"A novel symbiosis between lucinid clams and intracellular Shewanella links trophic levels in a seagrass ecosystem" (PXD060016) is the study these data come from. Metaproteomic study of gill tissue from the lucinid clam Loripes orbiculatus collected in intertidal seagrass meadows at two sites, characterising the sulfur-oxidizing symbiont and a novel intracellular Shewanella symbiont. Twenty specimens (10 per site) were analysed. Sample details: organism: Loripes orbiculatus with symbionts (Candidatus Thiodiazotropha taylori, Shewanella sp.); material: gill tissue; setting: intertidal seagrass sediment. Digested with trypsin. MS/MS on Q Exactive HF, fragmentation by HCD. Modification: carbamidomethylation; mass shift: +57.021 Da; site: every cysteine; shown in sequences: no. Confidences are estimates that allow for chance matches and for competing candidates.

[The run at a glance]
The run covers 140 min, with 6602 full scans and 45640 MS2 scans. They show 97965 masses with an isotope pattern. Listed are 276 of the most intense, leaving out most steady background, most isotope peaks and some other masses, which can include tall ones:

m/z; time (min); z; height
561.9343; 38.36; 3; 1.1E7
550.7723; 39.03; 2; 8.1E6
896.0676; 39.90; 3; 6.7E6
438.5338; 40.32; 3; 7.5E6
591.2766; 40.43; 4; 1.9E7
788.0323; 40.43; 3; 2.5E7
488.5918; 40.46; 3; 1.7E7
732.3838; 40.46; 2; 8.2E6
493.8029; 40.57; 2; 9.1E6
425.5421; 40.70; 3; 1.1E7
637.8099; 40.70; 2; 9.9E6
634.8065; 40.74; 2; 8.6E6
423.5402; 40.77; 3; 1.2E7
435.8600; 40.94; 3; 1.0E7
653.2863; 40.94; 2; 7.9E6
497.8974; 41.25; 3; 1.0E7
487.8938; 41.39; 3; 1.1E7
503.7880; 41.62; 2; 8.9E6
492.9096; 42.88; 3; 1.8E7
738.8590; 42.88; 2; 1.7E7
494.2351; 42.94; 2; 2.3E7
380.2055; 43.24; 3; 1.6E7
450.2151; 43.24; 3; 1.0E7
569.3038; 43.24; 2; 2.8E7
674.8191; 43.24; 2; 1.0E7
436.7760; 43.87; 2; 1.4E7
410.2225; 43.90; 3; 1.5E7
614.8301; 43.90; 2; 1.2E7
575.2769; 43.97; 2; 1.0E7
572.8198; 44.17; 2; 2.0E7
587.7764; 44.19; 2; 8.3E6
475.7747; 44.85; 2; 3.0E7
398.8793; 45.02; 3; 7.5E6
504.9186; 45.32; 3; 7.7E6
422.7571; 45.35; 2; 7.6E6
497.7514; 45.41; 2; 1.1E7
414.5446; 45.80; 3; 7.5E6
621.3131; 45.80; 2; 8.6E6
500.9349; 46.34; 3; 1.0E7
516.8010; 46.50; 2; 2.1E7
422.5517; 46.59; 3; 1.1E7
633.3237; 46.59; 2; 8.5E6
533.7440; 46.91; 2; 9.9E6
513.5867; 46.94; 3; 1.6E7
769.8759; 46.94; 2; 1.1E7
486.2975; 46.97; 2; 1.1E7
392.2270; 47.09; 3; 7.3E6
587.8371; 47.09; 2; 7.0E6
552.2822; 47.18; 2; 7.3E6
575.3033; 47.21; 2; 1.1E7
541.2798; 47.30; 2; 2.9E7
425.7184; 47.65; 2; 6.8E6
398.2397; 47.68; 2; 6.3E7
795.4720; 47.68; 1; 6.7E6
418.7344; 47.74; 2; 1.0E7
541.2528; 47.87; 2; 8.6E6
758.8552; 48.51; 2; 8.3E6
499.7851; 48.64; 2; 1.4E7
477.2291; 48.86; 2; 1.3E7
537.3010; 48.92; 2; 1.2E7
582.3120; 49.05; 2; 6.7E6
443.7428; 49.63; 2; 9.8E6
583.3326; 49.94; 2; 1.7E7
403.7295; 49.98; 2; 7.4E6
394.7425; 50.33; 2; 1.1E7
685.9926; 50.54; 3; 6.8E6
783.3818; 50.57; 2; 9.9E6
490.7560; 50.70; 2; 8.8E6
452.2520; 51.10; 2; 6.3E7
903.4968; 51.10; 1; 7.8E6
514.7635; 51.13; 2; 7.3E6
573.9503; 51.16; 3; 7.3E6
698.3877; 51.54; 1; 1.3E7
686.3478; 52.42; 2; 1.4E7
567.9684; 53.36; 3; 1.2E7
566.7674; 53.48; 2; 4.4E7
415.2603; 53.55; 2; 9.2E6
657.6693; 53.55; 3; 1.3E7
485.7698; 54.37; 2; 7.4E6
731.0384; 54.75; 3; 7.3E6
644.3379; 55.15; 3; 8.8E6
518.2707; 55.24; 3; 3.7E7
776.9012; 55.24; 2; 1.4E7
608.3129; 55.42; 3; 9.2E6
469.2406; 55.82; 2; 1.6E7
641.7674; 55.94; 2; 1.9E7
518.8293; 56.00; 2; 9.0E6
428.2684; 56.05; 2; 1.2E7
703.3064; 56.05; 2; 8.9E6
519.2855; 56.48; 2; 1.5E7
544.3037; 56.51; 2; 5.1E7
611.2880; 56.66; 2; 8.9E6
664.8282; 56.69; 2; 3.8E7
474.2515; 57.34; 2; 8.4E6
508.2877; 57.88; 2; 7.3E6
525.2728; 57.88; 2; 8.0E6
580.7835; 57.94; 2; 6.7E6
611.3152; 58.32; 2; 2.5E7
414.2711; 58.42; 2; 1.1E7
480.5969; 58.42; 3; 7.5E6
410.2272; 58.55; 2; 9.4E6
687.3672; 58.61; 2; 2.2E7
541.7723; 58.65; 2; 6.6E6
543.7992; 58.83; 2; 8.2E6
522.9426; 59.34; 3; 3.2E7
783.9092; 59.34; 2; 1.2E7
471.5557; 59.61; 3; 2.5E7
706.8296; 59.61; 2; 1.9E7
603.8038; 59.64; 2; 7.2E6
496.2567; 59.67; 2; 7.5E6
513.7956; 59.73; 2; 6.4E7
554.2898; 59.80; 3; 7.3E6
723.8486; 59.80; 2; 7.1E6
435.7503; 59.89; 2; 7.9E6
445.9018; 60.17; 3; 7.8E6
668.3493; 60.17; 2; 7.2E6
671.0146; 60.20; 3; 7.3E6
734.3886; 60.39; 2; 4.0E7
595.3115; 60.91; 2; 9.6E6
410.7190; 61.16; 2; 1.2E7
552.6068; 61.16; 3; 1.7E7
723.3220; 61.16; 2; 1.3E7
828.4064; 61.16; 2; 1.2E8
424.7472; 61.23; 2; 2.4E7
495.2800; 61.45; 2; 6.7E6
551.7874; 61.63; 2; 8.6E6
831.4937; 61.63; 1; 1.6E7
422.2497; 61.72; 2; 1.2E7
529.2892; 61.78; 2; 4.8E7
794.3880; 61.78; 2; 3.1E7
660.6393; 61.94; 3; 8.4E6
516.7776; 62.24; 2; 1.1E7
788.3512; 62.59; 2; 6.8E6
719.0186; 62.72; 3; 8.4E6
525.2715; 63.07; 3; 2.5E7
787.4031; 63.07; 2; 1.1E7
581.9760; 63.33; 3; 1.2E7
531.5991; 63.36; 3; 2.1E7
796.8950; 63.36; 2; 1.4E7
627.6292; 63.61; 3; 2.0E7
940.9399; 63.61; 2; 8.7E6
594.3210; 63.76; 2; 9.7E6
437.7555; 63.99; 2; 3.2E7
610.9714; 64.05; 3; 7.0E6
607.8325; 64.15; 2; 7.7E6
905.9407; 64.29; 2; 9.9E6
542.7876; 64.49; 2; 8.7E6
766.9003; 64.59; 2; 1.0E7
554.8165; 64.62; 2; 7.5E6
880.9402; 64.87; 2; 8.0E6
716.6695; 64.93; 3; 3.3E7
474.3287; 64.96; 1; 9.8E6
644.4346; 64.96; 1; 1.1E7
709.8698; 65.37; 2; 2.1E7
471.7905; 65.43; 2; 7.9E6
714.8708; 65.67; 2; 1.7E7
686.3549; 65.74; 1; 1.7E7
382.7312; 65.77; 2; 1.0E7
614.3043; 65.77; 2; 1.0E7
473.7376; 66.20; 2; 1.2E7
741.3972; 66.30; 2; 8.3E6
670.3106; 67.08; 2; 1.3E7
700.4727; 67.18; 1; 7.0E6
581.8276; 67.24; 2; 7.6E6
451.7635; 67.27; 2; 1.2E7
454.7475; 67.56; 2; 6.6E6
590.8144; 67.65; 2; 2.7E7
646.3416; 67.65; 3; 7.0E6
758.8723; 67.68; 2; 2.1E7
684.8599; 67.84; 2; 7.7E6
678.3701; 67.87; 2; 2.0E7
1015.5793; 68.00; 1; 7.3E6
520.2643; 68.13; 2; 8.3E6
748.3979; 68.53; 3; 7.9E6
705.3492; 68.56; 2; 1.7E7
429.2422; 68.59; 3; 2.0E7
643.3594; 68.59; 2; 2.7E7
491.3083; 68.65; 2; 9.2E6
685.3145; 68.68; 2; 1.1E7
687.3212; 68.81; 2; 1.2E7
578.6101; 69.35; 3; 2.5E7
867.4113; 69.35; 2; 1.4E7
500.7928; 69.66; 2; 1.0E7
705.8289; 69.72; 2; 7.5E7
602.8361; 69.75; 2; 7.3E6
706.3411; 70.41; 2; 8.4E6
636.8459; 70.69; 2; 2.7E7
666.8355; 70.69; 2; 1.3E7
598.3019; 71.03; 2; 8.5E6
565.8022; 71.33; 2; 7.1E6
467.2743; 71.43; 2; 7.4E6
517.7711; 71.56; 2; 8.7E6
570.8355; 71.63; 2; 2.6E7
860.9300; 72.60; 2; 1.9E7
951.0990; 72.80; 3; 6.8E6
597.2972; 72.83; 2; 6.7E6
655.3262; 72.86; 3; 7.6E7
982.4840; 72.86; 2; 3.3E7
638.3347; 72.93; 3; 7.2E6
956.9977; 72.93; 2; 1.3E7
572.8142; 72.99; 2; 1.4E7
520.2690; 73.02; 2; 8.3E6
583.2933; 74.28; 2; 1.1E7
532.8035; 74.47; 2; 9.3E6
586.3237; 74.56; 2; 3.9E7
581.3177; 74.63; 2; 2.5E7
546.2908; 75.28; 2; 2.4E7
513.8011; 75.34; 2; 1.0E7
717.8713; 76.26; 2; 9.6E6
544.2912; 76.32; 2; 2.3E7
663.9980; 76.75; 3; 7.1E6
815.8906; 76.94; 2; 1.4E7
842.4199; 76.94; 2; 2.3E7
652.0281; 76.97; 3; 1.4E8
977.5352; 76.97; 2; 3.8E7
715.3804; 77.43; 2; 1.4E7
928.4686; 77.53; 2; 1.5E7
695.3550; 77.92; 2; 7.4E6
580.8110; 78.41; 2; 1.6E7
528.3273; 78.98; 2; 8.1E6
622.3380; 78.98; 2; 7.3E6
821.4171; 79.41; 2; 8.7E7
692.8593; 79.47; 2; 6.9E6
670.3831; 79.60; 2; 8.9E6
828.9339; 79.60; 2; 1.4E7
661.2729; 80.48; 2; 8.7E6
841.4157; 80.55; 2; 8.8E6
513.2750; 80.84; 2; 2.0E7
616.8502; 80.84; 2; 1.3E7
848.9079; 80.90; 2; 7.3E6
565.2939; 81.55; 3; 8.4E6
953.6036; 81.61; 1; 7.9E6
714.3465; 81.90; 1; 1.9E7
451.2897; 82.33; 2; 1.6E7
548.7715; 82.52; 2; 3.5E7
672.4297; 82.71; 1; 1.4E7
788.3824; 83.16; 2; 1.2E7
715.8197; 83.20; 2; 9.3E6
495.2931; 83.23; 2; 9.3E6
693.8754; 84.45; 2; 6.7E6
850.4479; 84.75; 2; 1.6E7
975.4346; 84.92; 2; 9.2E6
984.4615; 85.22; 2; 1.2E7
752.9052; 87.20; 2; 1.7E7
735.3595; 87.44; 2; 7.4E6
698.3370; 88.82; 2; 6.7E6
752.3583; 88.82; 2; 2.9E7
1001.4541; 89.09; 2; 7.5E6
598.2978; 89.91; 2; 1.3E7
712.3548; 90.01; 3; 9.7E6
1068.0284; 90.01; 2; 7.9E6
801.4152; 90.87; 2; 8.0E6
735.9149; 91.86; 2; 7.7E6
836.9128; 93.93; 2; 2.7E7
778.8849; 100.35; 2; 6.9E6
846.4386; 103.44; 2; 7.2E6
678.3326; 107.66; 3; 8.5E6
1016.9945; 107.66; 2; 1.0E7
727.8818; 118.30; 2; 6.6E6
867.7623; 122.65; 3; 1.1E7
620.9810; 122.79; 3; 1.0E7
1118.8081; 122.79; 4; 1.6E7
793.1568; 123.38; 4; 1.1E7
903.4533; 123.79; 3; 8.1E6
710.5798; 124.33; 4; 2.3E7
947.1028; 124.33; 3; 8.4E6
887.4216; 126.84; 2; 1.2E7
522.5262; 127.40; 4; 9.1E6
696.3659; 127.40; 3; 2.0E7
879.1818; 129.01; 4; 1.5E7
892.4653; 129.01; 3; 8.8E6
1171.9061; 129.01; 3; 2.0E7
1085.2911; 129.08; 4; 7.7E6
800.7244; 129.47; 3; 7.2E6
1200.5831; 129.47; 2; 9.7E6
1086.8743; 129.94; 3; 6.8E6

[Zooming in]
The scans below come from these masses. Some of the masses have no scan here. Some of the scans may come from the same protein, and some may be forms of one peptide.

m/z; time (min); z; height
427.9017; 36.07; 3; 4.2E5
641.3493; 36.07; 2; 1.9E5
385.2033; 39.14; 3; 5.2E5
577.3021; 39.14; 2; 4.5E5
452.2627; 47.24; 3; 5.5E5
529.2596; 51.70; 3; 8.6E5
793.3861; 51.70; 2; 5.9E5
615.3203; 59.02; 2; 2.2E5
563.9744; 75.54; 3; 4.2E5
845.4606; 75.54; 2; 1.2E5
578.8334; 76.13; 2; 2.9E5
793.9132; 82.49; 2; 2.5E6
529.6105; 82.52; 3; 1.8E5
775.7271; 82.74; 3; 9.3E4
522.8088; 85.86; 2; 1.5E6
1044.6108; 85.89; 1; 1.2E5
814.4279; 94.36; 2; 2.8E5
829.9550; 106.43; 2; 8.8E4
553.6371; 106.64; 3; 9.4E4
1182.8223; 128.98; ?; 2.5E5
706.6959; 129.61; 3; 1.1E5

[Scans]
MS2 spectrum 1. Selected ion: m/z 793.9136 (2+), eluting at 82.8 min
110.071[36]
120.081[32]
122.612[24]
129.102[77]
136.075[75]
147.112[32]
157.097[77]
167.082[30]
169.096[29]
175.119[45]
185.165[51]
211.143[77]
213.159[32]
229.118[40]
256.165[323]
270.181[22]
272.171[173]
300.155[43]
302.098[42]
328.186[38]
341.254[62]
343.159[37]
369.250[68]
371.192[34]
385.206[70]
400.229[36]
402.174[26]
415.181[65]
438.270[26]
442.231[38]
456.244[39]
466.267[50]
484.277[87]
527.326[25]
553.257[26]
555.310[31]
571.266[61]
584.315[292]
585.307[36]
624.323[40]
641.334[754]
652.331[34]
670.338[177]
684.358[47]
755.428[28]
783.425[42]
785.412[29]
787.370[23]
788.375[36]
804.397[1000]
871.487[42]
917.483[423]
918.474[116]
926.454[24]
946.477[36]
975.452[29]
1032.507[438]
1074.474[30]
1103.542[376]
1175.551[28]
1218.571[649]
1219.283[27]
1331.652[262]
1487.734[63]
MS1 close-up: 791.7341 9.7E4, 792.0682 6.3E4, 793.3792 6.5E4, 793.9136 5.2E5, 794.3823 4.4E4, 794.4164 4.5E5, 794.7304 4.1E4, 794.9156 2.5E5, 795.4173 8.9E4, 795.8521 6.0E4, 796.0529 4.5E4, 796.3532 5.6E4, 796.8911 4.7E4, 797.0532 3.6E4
Peptide matches: {"VGVLDADIYGPSQPR": "99%"}
Fragment ions: a2 = 129.102 | imm. Y = 136.075 | b2 = 157.097 | y1 = 175.119 | internal VL-CO = 185.165 | internal VL = 213.159 | internal LD = 229.118 | b3 = 256.165 | internal GVL = 270.181 | y2 = 272.171 | internal LDA = 300.155 | internal DAD = 302.098 | internal VLD = 328.186 | a4 = 341.254 | b4 = 369.250 | internal GVLD = 385.206 | y3 = 400.229 | internal LDAD = 415.181 | b5-H2O = 466.267 | b5 = 484.277 | b6 = 555.310 | y5 = 584.315 | y6 = 641.334 | b7-H2O = 652.331 | b7 = 670.338 | a8 = 755.428 | b8 = 783.425 | y7-NH3 = 787.370 | y7 = 804.397 | y8 = 917.483 | b9 = 946.477 | y9 = 1032.507 | y10 = 1103.542 | y11 = 1218.571 | y12 = 1331.652 | y14 = 1487.734

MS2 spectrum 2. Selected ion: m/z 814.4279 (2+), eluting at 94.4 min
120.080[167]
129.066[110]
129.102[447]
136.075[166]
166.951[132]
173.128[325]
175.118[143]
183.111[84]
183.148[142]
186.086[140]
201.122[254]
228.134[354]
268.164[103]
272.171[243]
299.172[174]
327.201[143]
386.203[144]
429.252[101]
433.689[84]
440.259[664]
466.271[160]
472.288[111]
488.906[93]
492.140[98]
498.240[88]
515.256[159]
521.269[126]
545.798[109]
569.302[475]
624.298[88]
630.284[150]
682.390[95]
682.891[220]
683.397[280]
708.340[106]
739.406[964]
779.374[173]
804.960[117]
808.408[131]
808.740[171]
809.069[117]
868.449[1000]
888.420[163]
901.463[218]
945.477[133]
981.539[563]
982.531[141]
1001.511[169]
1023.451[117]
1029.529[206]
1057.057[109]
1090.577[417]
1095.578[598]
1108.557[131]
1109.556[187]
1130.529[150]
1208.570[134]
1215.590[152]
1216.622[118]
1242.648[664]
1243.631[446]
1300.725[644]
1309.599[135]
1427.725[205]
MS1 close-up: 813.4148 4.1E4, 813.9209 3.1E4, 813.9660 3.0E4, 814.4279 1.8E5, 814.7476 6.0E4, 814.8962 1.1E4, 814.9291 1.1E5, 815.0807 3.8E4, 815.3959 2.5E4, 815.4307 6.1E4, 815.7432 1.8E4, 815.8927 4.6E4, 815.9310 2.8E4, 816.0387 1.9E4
Peptide matches: {"SLGQFNLEGIEPAPR": "99%"}
Fragment ions: imm. F = 120.080 | a2 = 173.128 | y1 = 175.118 | b2-H2O = 183.111 | internal GQ = 186.086 | b2 = 201.122 | internal NL = 228.134 | y2 = 272.171 | internal LGQ = 299.172 | b4 = 386.203 | y4 = 440.259 | b5-H2O = 515.256 | y5 = 569.302 | b6-NH3 = 630.284 | y6 = 682.390 | y7 = 739.406 | y8 = 868.449 | y9 = 981.539 | y10 = 1095.578 | y11 = 1242.648 | y13 = 1427.725

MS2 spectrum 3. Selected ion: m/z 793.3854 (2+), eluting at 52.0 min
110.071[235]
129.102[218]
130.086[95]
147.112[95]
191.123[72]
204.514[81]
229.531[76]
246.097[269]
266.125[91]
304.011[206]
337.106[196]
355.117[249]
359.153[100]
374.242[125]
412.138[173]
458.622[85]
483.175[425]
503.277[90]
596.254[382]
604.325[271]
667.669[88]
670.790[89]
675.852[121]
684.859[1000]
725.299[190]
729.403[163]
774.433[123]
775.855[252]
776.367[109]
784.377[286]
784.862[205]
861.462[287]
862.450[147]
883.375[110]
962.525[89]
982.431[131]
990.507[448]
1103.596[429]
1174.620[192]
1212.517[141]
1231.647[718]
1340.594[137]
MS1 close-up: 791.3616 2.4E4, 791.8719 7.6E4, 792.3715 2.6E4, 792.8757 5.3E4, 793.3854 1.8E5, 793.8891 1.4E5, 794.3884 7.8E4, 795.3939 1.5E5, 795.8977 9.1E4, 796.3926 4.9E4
Peptide matches: {"GCHGAIESAVTEQVK": "99%"}
Fragment ions: imm. H = 110.071 | y1-H2O = 129.102 | y1-NH3 = 130.086 | y1 = 147.112 | internal HGA = 266.125 | b3-H2O = 337.106 | b3 = 355.117 | internal TEQ = 359.153 | y3 = 374.242 | b4 = 412.138 | b5 = 483.175 | y4 = 503.277 | b6 = 596.254 | y5 = 604.325 | b13++ = 670.790 | y13-H2O++ = 675.852 | y13++ = 684.859 | b7 = 725.299 | y7 = 774.433 | p-H2O++ = 784.377 | p-NH3++ = 784.862 | y8 = 861.462 | b9 = 883.375 | b10 = 982.431 | y9 = 990.507 | y10 = 1103.596 | y11 = 1174.620 | b12 = 1212.517 | y12 = 1231.647 | b13 = 1340.594

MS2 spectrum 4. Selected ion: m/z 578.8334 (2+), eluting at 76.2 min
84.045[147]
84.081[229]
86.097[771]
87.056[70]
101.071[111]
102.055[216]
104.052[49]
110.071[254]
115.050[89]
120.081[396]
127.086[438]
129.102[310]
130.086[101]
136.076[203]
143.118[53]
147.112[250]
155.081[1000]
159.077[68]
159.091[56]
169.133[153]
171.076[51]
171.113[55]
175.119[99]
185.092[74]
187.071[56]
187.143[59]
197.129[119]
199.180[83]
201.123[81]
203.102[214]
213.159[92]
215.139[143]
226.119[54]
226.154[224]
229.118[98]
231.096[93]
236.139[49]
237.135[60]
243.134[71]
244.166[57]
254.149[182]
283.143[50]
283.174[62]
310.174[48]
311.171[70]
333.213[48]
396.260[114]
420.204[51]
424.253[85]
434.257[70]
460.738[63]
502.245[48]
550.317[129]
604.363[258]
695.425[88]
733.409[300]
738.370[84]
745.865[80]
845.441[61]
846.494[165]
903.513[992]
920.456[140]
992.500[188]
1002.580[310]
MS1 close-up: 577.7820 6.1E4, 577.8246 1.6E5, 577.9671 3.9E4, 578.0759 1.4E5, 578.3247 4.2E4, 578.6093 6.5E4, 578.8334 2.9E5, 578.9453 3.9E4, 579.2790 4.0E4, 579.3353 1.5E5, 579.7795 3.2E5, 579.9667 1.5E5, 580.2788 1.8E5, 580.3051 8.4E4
Peptide matches: {"GPVGLEGLTSVK": "99%"}
Fragment ions: imm. E-H2O = 84.045 | imm. K-NH3 = 84.081 | imm. L/I = 86.097 | imm. E = 102.055 | a2 = 127.086 | y1-H2O = 129.102 | y1-NH3 = 130.086 | internal GL-CO = 143.118 | y1 = 147.112 | b2 = 155.081 | internal EG-CO = 159.077 | internal PV-CO = 169.133 | internal GL = 171.113 | internal EG = 187.071 | internal LT-CO = 187.143 | internal PV = 197.129 | internal LT = 215.139 | a3 = 226.154 | b3-H2O = 236.139 | internal LE = 243.134 | b3 = 254.149 | a4 = 283.174 | b4 = 311.171 | y3 = 333.213 | a5 = 396.260 | b5 = 424.253 | y4 = 434.257 | y11++ = 550.317 | y6 = 604.363 | y7 = 733.409 | y8 = 846.494 | y9 = 903.513 | y10 = 1002.580

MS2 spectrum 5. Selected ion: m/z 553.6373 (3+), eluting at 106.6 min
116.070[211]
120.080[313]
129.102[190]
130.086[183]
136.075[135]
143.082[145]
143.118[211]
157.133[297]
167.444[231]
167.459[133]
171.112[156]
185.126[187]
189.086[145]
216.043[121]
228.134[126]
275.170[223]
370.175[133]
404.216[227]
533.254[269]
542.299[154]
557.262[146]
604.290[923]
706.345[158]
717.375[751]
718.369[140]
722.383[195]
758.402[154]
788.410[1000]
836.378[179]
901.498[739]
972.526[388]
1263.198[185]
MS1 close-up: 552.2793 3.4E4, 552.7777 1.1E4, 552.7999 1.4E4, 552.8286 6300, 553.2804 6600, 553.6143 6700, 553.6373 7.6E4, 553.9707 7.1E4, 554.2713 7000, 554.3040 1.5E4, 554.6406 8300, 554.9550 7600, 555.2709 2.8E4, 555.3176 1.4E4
Peptide matches: {"STTAVNIALALAEEGAK": "85%", "STTAVNLALALAEEGAK": "15%"}
These differ only by I and L, which have the same mass.
Fragment ions under the best match: y1-H2O = 129.102 | y1-NH3 = 130.086 | internal AV-CO = 143.118 | internal IA-CO = 157.133 | internal AV = 171.112 | internal IA = 185.126 | b2 = 189.086 | internal NI = 228.134 | y3 = 275.170 | y4 = 404.216 | y5 = 533.254 | y6 = 604.290 | y7 = 717.375 | b8 = 758.402 | y8 = 788.410 | y9 = 901.498 | y10 = 972.526

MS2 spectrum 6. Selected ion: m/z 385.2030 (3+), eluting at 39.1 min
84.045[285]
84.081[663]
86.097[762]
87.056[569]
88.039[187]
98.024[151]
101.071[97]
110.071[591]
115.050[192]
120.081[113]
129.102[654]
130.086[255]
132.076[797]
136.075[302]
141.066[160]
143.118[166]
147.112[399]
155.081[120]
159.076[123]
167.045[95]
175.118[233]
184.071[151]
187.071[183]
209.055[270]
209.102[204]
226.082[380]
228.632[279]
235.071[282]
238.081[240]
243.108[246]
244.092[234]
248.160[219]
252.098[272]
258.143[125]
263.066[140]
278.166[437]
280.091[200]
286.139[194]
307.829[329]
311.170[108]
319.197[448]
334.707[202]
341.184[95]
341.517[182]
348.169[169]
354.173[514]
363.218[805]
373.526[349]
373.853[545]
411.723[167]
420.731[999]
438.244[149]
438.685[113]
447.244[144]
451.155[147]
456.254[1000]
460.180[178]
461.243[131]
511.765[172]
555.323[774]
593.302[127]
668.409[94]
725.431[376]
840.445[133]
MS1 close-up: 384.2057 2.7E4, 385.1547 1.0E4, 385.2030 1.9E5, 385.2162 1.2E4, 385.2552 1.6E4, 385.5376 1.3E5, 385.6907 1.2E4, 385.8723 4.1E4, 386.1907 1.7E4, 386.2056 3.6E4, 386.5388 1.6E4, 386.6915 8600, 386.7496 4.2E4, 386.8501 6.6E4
Peptide matches: {"NQADGLVHATK": "99%"}
Fragment ions: imm. Q-NH3 = 84.045 | imm. K-NH3 = 84.081 | imm. L/I = 86.097 | a1 = 87.056 | imm. D = 88.039 | imm. Q = 101.071 | imm. H = 110.071 | y1-H2O = 129.102 | y1-NH3 = 130.086 | y1 = 147.112 | internal AD-CO = 159.076 | internal AD = 187.071 | internal HA = 209.102 | b2-NH3 = 226.082 | y4++ = 228.632 | b2 = 243.108 | internal ADG = 244.092 | y2 = 248.160 | y5++ = 278.166 | internal DGL = 286.139 | y3 = 319.197 | y6++ = 334.707 | y7++ = 363.218 | y8-H2O++ = 411.723 | y8++ = 420.731 | y4-H2O = 438.244 | y9-H2O++ = 447.244 | y4 = 456.254 | y10-NH3++ = 511.765 | y5 = 555.323 | y6 = 668.409 | y7 = 725.431

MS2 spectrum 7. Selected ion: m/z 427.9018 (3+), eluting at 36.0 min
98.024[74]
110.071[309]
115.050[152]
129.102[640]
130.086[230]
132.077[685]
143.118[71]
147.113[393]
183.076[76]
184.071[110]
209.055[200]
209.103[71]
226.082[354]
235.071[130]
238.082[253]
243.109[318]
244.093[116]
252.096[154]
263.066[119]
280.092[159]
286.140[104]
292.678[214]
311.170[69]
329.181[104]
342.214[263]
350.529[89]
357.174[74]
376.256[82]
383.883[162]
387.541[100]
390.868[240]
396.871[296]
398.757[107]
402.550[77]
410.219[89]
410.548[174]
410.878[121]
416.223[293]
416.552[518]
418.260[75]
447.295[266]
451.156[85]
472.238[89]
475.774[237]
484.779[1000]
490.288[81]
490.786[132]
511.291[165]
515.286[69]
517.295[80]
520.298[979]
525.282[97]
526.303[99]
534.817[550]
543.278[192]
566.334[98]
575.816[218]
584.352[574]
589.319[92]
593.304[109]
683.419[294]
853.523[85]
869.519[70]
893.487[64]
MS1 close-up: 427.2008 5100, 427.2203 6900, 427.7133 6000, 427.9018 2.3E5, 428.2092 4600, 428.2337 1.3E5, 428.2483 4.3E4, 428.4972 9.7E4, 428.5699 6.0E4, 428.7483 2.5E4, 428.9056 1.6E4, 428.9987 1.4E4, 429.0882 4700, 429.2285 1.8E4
Relative to scan 6, this peptide measures about 128.10 Da heavier. The peaks in common include scan 6's b2 and y1. Moved by the same mass, divided by the ion's charge: that scan's y2 to 376.256 (y3 here), y3 to 447.295 (y4 here), y4 to 584.352 (y5 here), y4++ to 292.678 (y5++ here), y5 to 683.419 (y6 here).
Peptide matches: {"NQADGLVHATKK": "99%"}
Fragment ions: imm. H = 110.071 | y1-H2O = 129.102 | y1-NH3 = 130.086 | y1 = 147.113 | internal HA = 209.103 | b2-NH3 = 226.082 | b2 = 243.109 | internal ADG = 244.093 | internal DGL = 286.140 | y5++ = 292.678 | y6++ = 342.214 | internal ADGL = 357.174 | y3 = 376.256 | y7++ = 398.757 | y8-H2O++ = 418.260 | y4 = 447.295 | y9-H2O++ = 475.774 | y9++ = 484.779 | y10-H2O++ = 511.291 | y10++ = 520.298 | y11-NH3++ = 575.816 | y5 = 584.352 | y6 = 683.419 | y8 = 853.523

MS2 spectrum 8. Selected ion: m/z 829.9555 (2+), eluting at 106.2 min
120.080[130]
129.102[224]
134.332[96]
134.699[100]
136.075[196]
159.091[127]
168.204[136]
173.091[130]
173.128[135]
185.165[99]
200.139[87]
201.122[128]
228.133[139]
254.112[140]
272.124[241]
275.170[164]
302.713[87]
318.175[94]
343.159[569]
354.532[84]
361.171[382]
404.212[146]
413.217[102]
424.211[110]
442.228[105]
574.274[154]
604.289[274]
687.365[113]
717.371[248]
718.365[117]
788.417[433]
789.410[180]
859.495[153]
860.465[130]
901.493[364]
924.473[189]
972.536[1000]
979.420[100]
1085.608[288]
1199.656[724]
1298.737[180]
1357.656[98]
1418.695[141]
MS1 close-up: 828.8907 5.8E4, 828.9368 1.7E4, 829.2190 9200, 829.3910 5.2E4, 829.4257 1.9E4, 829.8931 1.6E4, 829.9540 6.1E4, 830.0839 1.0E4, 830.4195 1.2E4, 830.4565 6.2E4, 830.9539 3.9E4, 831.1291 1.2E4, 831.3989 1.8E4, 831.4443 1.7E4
Same neutral mass as scan 5, at another charge and at about the same time. Recurring here: scan 5's y3, y4, y6, y7, y8, y9 and y10.
Peptide matches: {"STTAVNIALALAEEGAK": "85%", "STTAVNLALALAEEGAK": "15%"}
These differ only by I and L, which have the same mass.
Fragment ions under the best match: y1-H2O = 129.102 | internal TA = 173.091 | y2-H2O = 200.139 | y2-NH3 = 201.122 | internal NI = 228.133 | b3-H2O = 272.124 | y3 = 275.170 | b4-H2O = 343.159 | b4 = 361.171 | y4 = 404.212 | b5-H2O = 442.228 | b6 = 574.274 | y6 = 604.289 | b7 = 687.365 | y7 = 717.371 | y8 = 788.417 | y9 = 901.493 | y10 = 972.536 | y11 = 1085.608 | y12 = 1199.656 | y13 = 1298.737

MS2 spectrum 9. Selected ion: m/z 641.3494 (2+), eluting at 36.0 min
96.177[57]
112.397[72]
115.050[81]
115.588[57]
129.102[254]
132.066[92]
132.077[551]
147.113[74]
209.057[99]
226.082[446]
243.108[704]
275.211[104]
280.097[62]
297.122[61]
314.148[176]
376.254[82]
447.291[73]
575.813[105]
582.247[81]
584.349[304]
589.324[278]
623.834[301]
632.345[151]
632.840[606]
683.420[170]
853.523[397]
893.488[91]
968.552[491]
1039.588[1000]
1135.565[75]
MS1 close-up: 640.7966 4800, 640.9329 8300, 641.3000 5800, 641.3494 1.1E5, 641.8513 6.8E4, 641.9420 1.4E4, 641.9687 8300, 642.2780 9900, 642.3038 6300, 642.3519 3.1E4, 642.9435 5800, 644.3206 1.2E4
Same neutral mass as scan 7, in a different charge state and at about the same time. Recurring here: that scan's b2, y1, y3, y4, y5, y6 and y8.
Peptide matches: {"NQADGLVHATKK": "99%"}
Fragment ions: y1-H2O = 129.102 | y1 = 147.113 | b2-NH3 = 226.082 | b2 = 243.108 | y2 = 275.211 | b3-NH3 = 297.122 | b3 = 314.148 | y3 = 376.254 | y4 = 447.291 | y11-NH3++ = 575.813 | b6-NH3 = 582.247 | y5 = 584.349 | p-H2O++ = 632.345 | p-NH3++ = 632.840 | y6 = 683.420 | y8 = 853.523 | y9 = 968.552 | y10 = 1039.588

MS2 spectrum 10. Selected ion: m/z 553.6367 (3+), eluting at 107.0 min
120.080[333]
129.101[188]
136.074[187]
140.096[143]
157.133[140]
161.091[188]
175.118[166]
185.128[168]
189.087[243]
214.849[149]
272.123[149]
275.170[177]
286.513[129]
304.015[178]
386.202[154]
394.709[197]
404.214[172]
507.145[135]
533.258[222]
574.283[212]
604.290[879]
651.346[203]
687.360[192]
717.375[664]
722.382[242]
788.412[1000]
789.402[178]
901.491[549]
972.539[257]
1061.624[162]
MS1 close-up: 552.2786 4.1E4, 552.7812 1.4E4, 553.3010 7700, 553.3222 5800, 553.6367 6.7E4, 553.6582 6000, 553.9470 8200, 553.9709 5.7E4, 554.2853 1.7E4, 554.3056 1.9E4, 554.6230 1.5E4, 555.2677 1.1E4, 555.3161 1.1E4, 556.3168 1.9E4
Same precursor as scan 5 and at about the same time. Shared peaks include that scan's y3, y4, y5, y6, y7, y8, y9 and y10.
Peptide matches: {"STTAVNIALALAEEGAK": "85%", "STTAVNLALALAEEGAK": "15%"}
These differ only by I and L, which have the same mass.
Fragment ions under the best match: y1-H2O = 129.101 | internal IA-CO = 157.133 | a2 = 161.091 | internal IA = 185.128 | b2 = 189.087 | b3-H2O = 272.123 | y3 = 275.170 | y4-H2O = 386.202 | y8++ = 394.709 | y4 = 404.214 | y5 = 533.258 | b6 = 574.283 | y6 = 604.290 | b7 = 687.360 | y7 = 717.375 | y8 = 788.412 | y9 = 901.491 | y10 = 972.539

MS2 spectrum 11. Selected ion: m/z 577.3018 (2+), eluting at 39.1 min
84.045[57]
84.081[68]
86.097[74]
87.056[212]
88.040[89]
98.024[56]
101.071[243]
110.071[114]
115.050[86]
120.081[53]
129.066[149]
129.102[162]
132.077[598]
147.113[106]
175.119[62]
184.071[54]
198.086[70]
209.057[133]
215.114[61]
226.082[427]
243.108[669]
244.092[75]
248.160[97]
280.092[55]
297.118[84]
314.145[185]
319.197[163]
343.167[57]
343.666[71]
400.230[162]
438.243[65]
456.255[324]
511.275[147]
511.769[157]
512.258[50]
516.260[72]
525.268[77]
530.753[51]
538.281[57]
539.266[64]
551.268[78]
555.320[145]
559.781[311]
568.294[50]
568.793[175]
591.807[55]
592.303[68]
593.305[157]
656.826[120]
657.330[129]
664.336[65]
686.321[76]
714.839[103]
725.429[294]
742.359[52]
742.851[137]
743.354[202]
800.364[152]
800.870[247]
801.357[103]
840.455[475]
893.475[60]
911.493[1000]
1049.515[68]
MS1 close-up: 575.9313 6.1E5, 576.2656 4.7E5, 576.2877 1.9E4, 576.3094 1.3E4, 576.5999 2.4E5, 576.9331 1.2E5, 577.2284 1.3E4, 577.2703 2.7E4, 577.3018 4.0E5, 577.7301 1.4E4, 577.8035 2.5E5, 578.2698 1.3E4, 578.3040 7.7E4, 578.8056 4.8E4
Same neutral mass as scan 6, at another charge and at about the same time. Recurring here: scan 6's b2, y1, y2, y3, y4, y5 and y7.
Peptide matches: {"NQADGLVHATK": "99%"}
Fragment ions: imm. Q-NH3 = 84.045 | imm. K-NH3 = 84.081 | imm. L/I = 86.097 | a1 = 87.056 | imm. D = 88.040 | imm. Q = 101.071 | imm. H = 110.071 | y1-H2O = 129.102 | y1 = 147.113 | a2 = 215.114 | b2-NH3 = 226.082 | b2 = 243.108 | internal ADG = 244.092 | y2 = 248.160 | b3-NH3 = 297.118 | b3 = 314.145 | y3 = 319.197 | y4-H2O = 438.243 | y4 = 456.255 | y10-H2O++ = 511.275 | y10-NH3++ = 511.769 | y5 = 555.320 | p-H2O++ = 568.294 | p-NH3++ = 568.793 | y7 = 725.429 | y8 = 840.455 | y9-H2O = 893.475 | y9 = 911.493

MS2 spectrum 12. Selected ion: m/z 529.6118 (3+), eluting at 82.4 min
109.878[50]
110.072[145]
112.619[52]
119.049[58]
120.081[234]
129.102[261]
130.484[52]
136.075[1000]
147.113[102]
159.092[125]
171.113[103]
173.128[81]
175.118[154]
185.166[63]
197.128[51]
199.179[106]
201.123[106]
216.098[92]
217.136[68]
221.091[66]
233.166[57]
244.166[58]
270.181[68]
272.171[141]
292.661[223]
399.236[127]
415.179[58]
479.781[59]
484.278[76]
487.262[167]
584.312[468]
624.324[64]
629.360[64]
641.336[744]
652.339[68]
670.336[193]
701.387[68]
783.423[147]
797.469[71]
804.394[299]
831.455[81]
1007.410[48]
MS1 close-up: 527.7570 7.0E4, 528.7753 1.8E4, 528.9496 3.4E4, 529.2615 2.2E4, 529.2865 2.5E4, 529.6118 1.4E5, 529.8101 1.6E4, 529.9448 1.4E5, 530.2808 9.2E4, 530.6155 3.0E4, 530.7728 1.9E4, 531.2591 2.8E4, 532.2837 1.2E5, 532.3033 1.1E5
Same neutral mass as scan 1, at another charge and at about the same time. Shared peaks include that scan's b5, b7, b8, y1, y2, y5, y6 and y7.
Peptide matches: {"VGVLDADIYGPSQPR": "99%"}
Fragment ions: a2 = 129.102 | imm. Y = 136.075 | y1 = 175.118 | internal SQ = 216.098 | internal YG = 221.091 | internal GVL = 270.181 | y2 = 272.171 | y5++ = 292.661 | internal LDAD = 415.179 | b5 = 484.278 | y4 = 487.262 | y5 = 584.312 | y6 = 641.336 | b7 = 670.336 | b8 = 783.423 | y7 = 804.394

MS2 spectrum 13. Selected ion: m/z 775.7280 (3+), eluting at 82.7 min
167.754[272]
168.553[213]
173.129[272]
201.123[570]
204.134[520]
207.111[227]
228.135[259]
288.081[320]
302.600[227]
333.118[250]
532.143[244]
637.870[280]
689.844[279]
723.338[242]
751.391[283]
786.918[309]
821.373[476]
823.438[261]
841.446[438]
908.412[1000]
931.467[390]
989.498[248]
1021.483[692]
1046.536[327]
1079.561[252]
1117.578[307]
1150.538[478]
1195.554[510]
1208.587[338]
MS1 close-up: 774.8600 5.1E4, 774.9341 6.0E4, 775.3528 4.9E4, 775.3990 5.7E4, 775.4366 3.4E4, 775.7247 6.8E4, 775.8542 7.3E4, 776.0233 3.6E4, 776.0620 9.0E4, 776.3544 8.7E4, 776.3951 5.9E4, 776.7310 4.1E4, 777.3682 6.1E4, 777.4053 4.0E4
Peptide matches: no reliable match

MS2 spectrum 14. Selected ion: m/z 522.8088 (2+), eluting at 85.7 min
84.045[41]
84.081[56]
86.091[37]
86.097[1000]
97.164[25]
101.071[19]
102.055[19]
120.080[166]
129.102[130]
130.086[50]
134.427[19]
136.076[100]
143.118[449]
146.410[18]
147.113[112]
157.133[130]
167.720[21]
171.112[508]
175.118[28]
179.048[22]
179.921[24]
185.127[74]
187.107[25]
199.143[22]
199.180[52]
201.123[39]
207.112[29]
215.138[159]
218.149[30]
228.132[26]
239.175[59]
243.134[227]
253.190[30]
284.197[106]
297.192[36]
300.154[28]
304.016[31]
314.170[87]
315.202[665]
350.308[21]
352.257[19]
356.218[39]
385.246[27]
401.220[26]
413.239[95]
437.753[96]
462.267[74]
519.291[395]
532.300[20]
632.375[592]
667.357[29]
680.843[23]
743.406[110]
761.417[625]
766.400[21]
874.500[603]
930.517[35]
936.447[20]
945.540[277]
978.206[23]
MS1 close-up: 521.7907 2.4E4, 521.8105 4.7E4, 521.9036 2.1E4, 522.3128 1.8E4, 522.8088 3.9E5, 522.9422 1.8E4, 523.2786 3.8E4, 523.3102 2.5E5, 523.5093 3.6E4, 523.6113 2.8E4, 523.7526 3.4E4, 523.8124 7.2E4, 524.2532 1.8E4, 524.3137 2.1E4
Peptide matches: {"VAIELGFPAK": "99%"}
Fragment ions: imm. E-H2O = 84.045 | imm. K-NH3 = 84.081 | imm. L/I = 86.097 | imm. E = 102.055 | imm. F = 120.080 | y1-H2O = 129.102 | y1-NH3 = 130.086 | a2 = 143.118 | y1 = 147.113 | internal AI-CO = 157.133 | b2 = 171.112 | internal AI = 185.127 | y2-NH3 = 201.123 | internal IE-CO = 215.138 | y2 = 218.149 | internal IE = 243.134 | b3 = 284.197 | y3-H2O = 297.192 | internal ELG = 300.154 | internal AIE = 314.170 | y3 = 315.202 | internal IEL = 356.218 | a4 = 385.246 | b4 = 413.239 | y8++ = 437.753 | y4 = 462.267 | y5 = 519.291 | y6 = 632.375 | y7-H2O = 743.406 | y7 = 761.417 | y8 = 874.500 | y9 = 945.540

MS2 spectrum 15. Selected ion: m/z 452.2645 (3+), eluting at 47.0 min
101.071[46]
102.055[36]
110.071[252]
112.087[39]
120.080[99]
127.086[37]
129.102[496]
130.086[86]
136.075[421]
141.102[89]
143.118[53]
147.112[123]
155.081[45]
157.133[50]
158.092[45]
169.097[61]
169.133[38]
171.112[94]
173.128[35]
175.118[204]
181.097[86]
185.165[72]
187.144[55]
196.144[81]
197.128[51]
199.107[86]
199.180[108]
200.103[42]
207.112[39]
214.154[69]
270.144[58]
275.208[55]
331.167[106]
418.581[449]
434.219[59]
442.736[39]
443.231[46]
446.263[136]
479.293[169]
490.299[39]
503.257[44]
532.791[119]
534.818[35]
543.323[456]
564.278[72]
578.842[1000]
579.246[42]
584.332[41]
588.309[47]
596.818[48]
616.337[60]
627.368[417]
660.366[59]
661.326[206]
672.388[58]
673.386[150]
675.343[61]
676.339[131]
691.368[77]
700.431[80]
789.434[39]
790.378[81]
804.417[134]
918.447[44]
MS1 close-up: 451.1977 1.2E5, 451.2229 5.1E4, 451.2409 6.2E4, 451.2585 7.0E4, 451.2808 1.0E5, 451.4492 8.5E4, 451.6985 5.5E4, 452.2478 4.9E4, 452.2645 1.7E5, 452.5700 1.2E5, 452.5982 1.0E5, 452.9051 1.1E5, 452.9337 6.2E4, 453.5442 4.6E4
Peptide matches: {"TPAQTRPITITR": "99%"}
Fragment ions: imm. Q = 101.071 | imm. R-NH3 = 112.087 | y1-NH3 = 158.092 | a2 = 171.112 | y1 = 175.118 | b2-H2O = 181.097 | b2 = 199.107 | b3 = 270.144 | y11+++ = 418.581 | p-H2O+++ = 446.263 | y8++ = 479.293 | y4 = 490.299 | y9++ = 543.323 | y10++ = 578.842 | y11++ = 627.368 | y6 = 700.431

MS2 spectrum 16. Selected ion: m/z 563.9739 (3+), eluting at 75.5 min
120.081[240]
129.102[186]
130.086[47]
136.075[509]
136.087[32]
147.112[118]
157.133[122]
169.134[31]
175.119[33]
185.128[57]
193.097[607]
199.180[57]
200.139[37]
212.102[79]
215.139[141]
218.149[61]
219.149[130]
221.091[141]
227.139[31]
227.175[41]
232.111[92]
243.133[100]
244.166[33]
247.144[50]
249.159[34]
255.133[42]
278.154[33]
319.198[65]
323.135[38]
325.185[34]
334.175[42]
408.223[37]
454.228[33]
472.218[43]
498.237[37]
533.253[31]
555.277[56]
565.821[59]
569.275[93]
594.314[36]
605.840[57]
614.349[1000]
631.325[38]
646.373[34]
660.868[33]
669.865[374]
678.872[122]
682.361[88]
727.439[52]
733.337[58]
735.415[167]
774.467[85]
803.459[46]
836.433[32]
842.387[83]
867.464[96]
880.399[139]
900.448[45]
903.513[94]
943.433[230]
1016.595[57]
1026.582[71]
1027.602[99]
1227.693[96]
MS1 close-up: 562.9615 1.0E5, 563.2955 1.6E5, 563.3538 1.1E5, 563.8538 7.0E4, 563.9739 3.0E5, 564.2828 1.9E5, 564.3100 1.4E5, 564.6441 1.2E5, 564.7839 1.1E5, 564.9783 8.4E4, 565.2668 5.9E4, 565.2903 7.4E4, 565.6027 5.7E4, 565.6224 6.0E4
Peptide matches: {"GYIEPNLEKDLVTAK": "99%"}
Fragment ions: y1-H2O = 129.102 | y1-NH3 = 130.086 | imm. Y = 136.075 | y1 = 147.112 | a2 = 193.097 | y2-H2O = 200.139 | internal PN = 212.102 | internal IE-CO = 215.139 | y2 = 218.149 | b2 = 221.091 | internal IE = 243.133 | y3 = 319.198 | internal PNL = 325.185 | b3 = 334.175 | internal IEPN = 454.228 | y10++ = 565.821 | y11-NH3++ = 605.840 | y11++ = 614.349 | y6 = 646.373 | y12-H2O++ = 669.865 | y12++ = 678.872 | y13++ = 735.415 | y7 = 774.467 | y8 = 903.513 | y9 = 1016.595 | y11 = 1227.693

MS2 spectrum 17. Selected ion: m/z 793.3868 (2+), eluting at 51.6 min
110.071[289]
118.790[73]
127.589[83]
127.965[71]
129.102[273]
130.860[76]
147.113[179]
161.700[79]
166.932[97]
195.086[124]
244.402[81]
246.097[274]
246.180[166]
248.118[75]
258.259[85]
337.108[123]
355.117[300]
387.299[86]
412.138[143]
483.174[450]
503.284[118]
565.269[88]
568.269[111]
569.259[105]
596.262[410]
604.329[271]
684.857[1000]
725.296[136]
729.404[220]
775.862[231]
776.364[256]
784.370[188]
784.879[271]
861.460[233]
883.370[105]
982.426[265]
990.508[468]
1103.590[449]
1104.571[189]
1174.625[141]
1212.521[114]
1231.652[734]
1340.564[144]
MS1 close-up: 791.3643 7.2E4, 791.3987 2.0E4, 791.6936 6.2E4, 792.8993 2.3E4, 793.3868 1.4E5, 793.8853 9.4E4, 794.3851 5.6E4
Same precursor as scan 3 and at about the same time. Shared peaks include that scan's y4, y5, y8, y9, y10, y11, y12 and y13++.
Peptide matches: {"GCHGAIESAVTEQVK": "99%"}
Fragment ions: imm. H = 110.071 | y1-H2O = 129.102 | y1 = 147.113 | internal HG = 195.086 | y2 = 246.180 | b3-H2O = 337.108 | b3 = 355.117 | b4 = 412.138 | b5 = 483.174 | y4 = 503.284 | b6 = 596.262 | y5 = 604.329 | y13++ = 684.857 | b7 = 725.296 | p-H2O++ = 784.370 | p-NH3++ = 784.879 | y8 = 861.460 | b9 = 883.370 | b10 = 982.426 | y9 = 990.508 | y10 = 1103.590 | y11 = 1174.625 | b12 = 1212.521 | y12 = 1231.652 | b13 = 1340.564

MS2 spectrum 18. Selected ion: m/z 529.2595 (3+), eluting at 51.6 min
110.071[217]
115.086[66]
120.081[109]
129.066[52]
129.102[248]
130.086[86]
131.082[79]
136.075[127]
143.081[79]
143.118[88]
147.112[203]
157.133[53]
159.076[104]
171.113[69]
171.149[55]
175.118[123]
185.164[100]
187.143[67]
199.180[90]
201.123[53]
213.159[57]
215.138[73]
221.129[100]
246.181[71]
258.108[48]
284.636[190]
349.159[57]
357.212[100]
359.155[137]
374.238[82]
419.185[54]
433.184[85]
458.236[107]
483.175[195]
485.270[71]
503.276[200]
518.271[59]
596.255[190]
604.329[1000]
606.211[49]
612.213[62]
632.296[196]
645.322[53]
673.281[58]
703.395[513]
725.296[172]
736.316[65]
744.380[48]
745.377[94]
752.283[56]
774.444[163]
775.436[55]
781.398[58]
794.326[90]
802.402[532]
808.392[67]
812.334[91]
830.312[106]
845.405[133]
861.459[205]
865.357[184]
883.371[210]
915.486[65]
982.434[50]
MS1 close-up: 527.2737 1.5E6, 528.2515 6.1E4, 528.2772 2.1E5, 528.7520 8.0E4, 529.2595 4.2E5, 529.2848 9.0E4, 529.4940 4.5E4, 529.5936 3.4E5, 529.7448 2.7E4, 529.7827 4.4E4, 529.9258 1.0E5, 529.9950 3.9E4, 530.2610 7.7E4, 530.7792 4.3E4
Same neutral mass as scan 3, at another charge and at about the same time. Shared peaks include that scan's b9, b10, y1, y3, y4, y5, y7 and y8.
Peptide matches: {"GCHGAIESAVTEQVK": "99%"}
Fragment ions: imm. H = 110.071 | internal GA = 129.066 | y1-H2O = 129.102 | y1-NH3 = 130.086 | internal SA-CO = 131.082 | internal AV-CO = 143.118 | y1 = 147.112 | internal SA = 159.076 | internal AV = 171.113 | internal VT = 201.123 | y2 = 246.181 | internal EQ = 258.108 | y3-NH3 = 357.212 | internal TEQ = 359.155 | y3 = 374.238 | b9-H2O++ = 433.184 | b5 = 483.175 | y4-H2O = 485.270 | y4 = 503.276 | b6 = 596.255 | y5 = 604.329 | y6 = 703.395 | b7 = 725.296 | y7 = 774.444 | b8-H2O = 794.326 | b8 = 812.334 | y8 = 861.459 | b9-H2O = 865.357 | b9 = 883.371 | b10 = 982.434

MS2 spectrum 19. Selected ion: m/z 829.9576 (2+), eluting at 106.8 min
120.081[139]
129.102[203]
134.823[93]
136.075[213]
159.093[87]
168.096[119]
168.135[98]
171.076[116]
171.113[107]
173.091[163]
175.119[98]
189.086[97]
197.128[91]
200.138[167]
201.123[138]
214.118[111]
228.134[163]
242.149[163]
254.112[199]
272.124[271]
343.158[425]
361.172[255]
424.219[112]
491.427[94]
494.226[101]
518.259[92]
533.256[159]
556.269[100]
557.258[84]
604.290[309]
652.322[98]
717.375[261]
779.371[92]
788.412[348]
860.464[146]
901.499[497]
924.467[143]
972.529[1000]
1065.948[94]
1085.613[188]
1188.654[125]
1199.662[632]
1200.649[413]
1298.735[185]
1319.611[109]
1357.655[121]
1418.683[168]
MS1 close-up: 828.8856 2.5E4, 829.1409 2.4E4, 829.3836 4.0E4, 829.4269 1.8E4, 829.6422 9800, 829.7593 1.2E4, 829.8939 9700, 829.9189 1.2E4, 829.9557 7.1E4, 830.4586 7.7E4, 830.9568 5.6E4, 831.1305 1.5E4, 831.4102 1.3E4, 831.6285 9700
Same precursor as scan 8. The peaks in common include scan 8's y6, y7, y8, y9, y10, y11, y12 and y13.
Peptide matches: {"STTAVNIALALAEEGAK": "75%", "STTAVNLALALAEEGAK": "15%"}
These differ only by I and L, which have the same mass.
Fragment ions under the best match: y1-H2O = 129.102 | b2-H2O = 171.076 | internal AV = 171.113 | internal TA = 173.091 | b2 = 189.086 | y2-H2O = 200.138 | y2-NH3 = 201.123 | internal VN = 214.118 | internal NI = 228.134 | b3-H2O = 272.124 | b4-H2O = 343.158 | b4 = 361.172 | y5 = 533.256 | b6-H2O = 556.269 | b6-NH3 = 557.258 | y6 = 604.290 | y7 = 717.375 | y8 = 788.412 | y9 = 901.499 | y10 = 972.529 | y11 = 1085.613 | y12 = 1199.662 | y13 = 1298.735

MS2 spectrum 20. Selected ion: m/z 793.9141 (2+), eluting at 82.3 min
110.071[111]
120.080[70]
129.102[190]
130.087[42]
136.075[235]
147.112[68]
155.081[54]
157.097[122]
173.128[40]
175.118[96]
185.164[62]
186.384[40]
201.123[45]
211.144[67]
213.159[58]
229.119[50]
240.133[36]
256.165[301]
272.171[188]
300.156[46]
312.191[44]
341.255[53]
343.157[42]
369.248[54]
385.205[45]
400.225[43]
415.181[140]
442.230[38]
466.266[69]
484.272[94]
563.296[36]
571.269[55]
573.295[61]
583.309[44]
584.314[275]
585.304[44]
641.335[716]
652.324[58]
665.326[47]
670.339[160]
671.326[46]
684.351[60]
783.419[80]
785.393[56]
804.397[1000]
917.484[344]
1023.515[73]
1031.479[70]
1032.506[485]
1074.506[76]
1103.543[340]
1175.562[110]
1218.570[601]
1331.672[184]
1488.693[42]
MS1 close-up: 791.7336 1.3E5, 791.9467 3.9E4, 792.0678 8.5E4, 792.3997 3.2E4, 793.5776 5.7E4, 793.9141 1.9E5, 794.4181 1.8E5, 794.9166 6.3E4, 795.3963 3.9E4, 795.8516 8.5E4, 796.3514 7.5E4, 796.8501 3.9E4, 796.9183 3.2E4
The same neutral mass as scan 12, at another charge and at about the same time. The peaks in common include scan 12's b5, b7, b8, y1, y2, y5, y6 and y7.
Peptide matches: {"VGVLDADIYGPSQPR": "99%"}
Fragment ions: a2 = 129.102 | imm. Y = 136.075 | internal GP = 155.081 | b2 = 157.097 | y1 = 175.118 | internal VL-CO = 185.164 | internal LD-CO = 201.123 | internal VL = 213.159 | internal LD = 229.119 | b3 = 256.165 | y2 = 272.171 | internal LDA = 300.156 | a4 = 341.255 | b4 = 369.248 | internal GVLD = 385.205 | y3 = 400.225 | internal LDAD = 415.181 | b5-H2O = 466.266 | b5 = 484.272 | y5 = 584.314 | y6 = 641.335 | b7-H2O = 652.324 | b7 = 670.339 | b8 = 783.419 | p-NH3++ = 785.393 | y7 = 804.397 | y8 = 917.484 | y9 = 1032.506 | y10 = 1103.543 | y11 = 1218.570

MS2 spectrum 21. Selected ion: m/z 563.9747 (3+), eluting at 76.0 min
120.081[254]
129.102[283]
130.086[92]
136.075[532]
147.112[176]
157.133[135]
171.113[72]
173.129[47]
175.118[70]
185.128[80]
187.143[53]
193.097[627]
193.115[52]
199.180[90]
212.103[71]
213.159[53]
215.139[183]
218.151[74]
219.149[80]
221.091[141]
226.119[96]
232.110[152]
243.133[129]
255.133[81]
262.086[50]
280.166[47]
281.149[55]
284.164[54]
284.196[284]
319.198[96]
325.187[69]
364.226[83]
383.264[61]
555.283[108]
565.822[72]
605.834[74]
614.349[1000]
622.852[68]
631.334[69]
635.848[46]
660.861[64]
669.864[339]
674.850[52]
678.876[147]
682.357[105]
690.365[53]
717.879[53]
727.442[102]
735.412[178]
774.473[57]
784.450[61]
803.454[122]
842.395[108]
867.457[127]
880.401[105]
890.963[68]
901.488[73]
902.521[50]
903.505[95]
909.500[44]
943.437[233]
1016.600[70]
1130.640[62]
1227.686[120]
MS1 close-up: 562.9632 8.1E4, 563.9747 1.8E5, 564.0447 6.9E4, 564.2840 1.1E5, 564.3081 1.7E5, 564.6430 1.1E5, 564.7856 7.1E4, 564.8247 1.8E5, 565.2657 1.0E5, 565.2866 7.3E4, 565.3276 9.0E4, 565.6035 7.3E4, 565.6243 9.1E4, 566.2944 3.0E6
Same precursor as scan 16 and at about the same time. The peaks in common include that scan's y7, y8, y9, y10++, y11, y11++, y12++ and y13++.
Peptide matches: {"GYIEPNLEKDLVTAK": "99%"}
Fragment ions: y1-H2O = 129.102 | y1-NH3 = 130.086 | imm. Y = 136.075 | y1 = 147.112 | a2 = 193.097 | internal PN = 212.103 | internal LV = 213.159 | internal IE-CO = 215.139 | y2 = 218.151 | b2 = 221.091 | internal IE = 243.133 | y3 = 319.198 | internal PNL = 325.187 | y10++ = 565.822 | y11-NH3++ = 605.834 | y11++ = 614.349 | y12-H2O++ = 669.864 | y12++ = 678.876 | y13++ = 735.412 | y7 = 774.473 | y8 = 903.505 | y9 = 1016.600 | y10 = 1130.640 | y11 = 1227.686

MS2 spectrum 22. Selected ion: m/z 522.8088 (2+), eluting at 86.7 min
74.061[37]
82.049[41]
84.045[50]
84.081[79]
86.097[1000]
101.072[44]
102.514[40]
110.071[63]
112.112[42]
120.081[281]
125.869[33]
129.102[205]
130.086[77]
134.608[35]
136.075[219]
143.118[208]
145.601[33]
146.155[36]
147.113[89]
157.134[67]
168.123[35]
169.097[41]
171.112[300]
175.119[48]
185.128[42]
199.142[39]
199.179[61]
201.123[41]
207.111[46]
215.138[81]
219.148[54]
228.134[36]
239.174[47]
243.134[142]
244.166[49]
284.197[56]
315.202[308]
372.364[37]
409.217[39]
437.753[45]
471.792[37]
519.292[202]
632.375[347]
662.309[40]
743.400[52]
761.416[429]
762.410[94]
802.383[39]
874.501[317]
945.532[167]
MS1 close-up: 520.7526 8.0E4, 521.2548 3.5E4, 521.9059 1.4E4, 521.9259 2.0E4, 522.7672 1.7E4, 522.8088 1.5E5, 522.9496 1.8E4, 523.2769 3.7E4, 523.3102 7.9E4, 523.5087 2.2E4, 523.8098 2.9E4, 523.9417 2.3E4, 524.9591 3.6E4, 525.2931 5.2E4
The same precursor as scan 14. Recurring here: that scan's y1, y3, y5, y6, y7, y8, y8++ and y9.
Peptide matches: {"VAIELGFPAK": "99%"}
Fragment ions: imm. E-H2O = 84.045 | imm. K-NH3 = 84.081 | imm. L/I = 86.097 | imm. F = 120.081 | y1-H2O = 129.102 | y1-NH3 = 130.086 | a2 = 143.118 | y1 = 147.113 | internal AI-CO = 157.134 | internal PA = 169.097 | b2 = 171.112 | internal AI = 185.128 | y2-NH3 = 201.123 | internal IE-CO = 215.138 | internal IE = 243.134 | b3 = 284.197 | y3 = 315.202 | y8++ = 437.753 | y5 = 519.292 | y6 = 632.375 | y7-H2O = 743.400 | y7 = 761.416 | y8 = 874.501 | y9 = 945.532

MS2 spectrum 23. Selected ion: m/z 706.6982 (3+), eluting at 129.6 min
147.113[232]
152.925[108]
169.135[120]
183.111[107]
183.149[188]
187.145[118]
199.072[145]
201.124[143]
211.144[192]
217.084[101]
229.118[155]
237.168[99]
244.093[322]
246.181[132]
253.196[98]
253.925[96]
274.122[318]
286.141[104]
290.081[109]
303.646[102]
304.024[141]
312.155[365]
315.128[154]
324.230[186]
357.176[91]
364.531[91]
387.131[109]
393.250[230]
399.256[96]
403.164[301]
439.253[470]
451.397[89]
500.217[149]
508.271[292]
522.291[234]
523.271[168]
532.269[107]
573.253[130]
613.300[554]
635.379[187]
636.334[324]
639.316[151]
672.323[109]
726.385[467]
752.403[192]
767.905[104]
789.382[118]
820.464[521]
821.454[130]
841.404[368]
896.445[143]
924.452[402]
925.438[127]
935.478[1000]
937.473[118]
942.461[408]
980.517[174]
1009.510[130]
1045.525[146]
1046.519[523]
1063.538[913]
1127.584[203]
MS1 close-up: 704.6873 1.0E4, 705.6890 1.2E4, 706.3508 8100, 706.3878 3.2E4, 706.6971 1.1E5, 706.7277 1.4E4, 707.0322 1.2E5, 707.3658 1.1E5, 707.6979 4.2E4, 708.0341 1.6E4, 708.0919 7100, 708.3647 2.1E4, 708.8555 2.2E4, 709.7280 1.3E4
Peptide matches: no confident match

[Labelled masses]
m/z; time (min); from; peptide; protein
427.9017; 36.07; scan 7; NQADGLVHATKK; dnaK
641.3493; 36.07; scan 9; NQADGLVHATKK; dnaK
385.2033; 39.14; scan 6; NQADGLVHATK; dnaK
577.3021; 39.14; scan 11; NQADGLVHATK; dnaK
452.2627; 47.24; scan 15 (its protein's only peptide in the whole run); TPAQTRPITITR; rph (rests on one peptide)
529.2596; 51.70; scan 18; GCHGAIESAVTEQVK; apbC
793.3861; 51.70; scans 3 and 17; GCHGAIESAVTEQVK; apbC
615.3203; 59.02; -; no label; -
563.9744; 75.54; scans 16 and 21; GYIEPNLEKDLVTAK; apbC
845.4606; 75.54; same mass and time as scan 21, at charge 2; GYIEPNLEKDLVTAK; apbC
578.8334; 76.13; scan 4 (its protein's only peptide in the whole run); GPVGLEGLTSVK; proA (rests on one peptide)
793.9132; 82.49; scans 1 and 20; VGVLDADIYGPSQPR; apbC
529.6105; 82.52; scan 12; VGVLDADIYGPSQPR; apbC
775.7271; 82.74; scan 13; no label; -
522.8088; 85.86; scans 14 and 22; VAIELGFPAK; apbC
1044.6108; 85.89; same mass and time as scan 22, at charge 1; VAIELGFPAK; apbC
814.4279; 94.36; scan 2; SLGQFNLEGIEPAPR; dnaK
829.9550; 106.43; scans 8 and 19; STTAVNIALALAEEGAK; apbC
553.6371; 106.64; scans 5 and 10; STTAVNIALALAEEGAK; apbC
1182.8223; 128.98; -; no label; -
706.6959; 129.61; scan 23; no label; -

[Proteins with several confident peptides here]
- Scans 1, 3, 5, 8, 10, 12, 14, 16, 17, 18, 19, 20, 21 and 22: 5 peptides of Iron-sulfur cluster carrier protein (apbC, A0A9E4U238, Candidatus Thiodiazotropha). These scans cover residues 15-29, 43-67 and 114-145 of its 363 residues.
- Scans 2, 6, 7, 9 and 11: 3 peptides of Chaperone protein DnaK (dnaK, A0A7T8EAF8, Shewanella algae). These scans cover residues 452-466 and 536-547 of its 637 residues.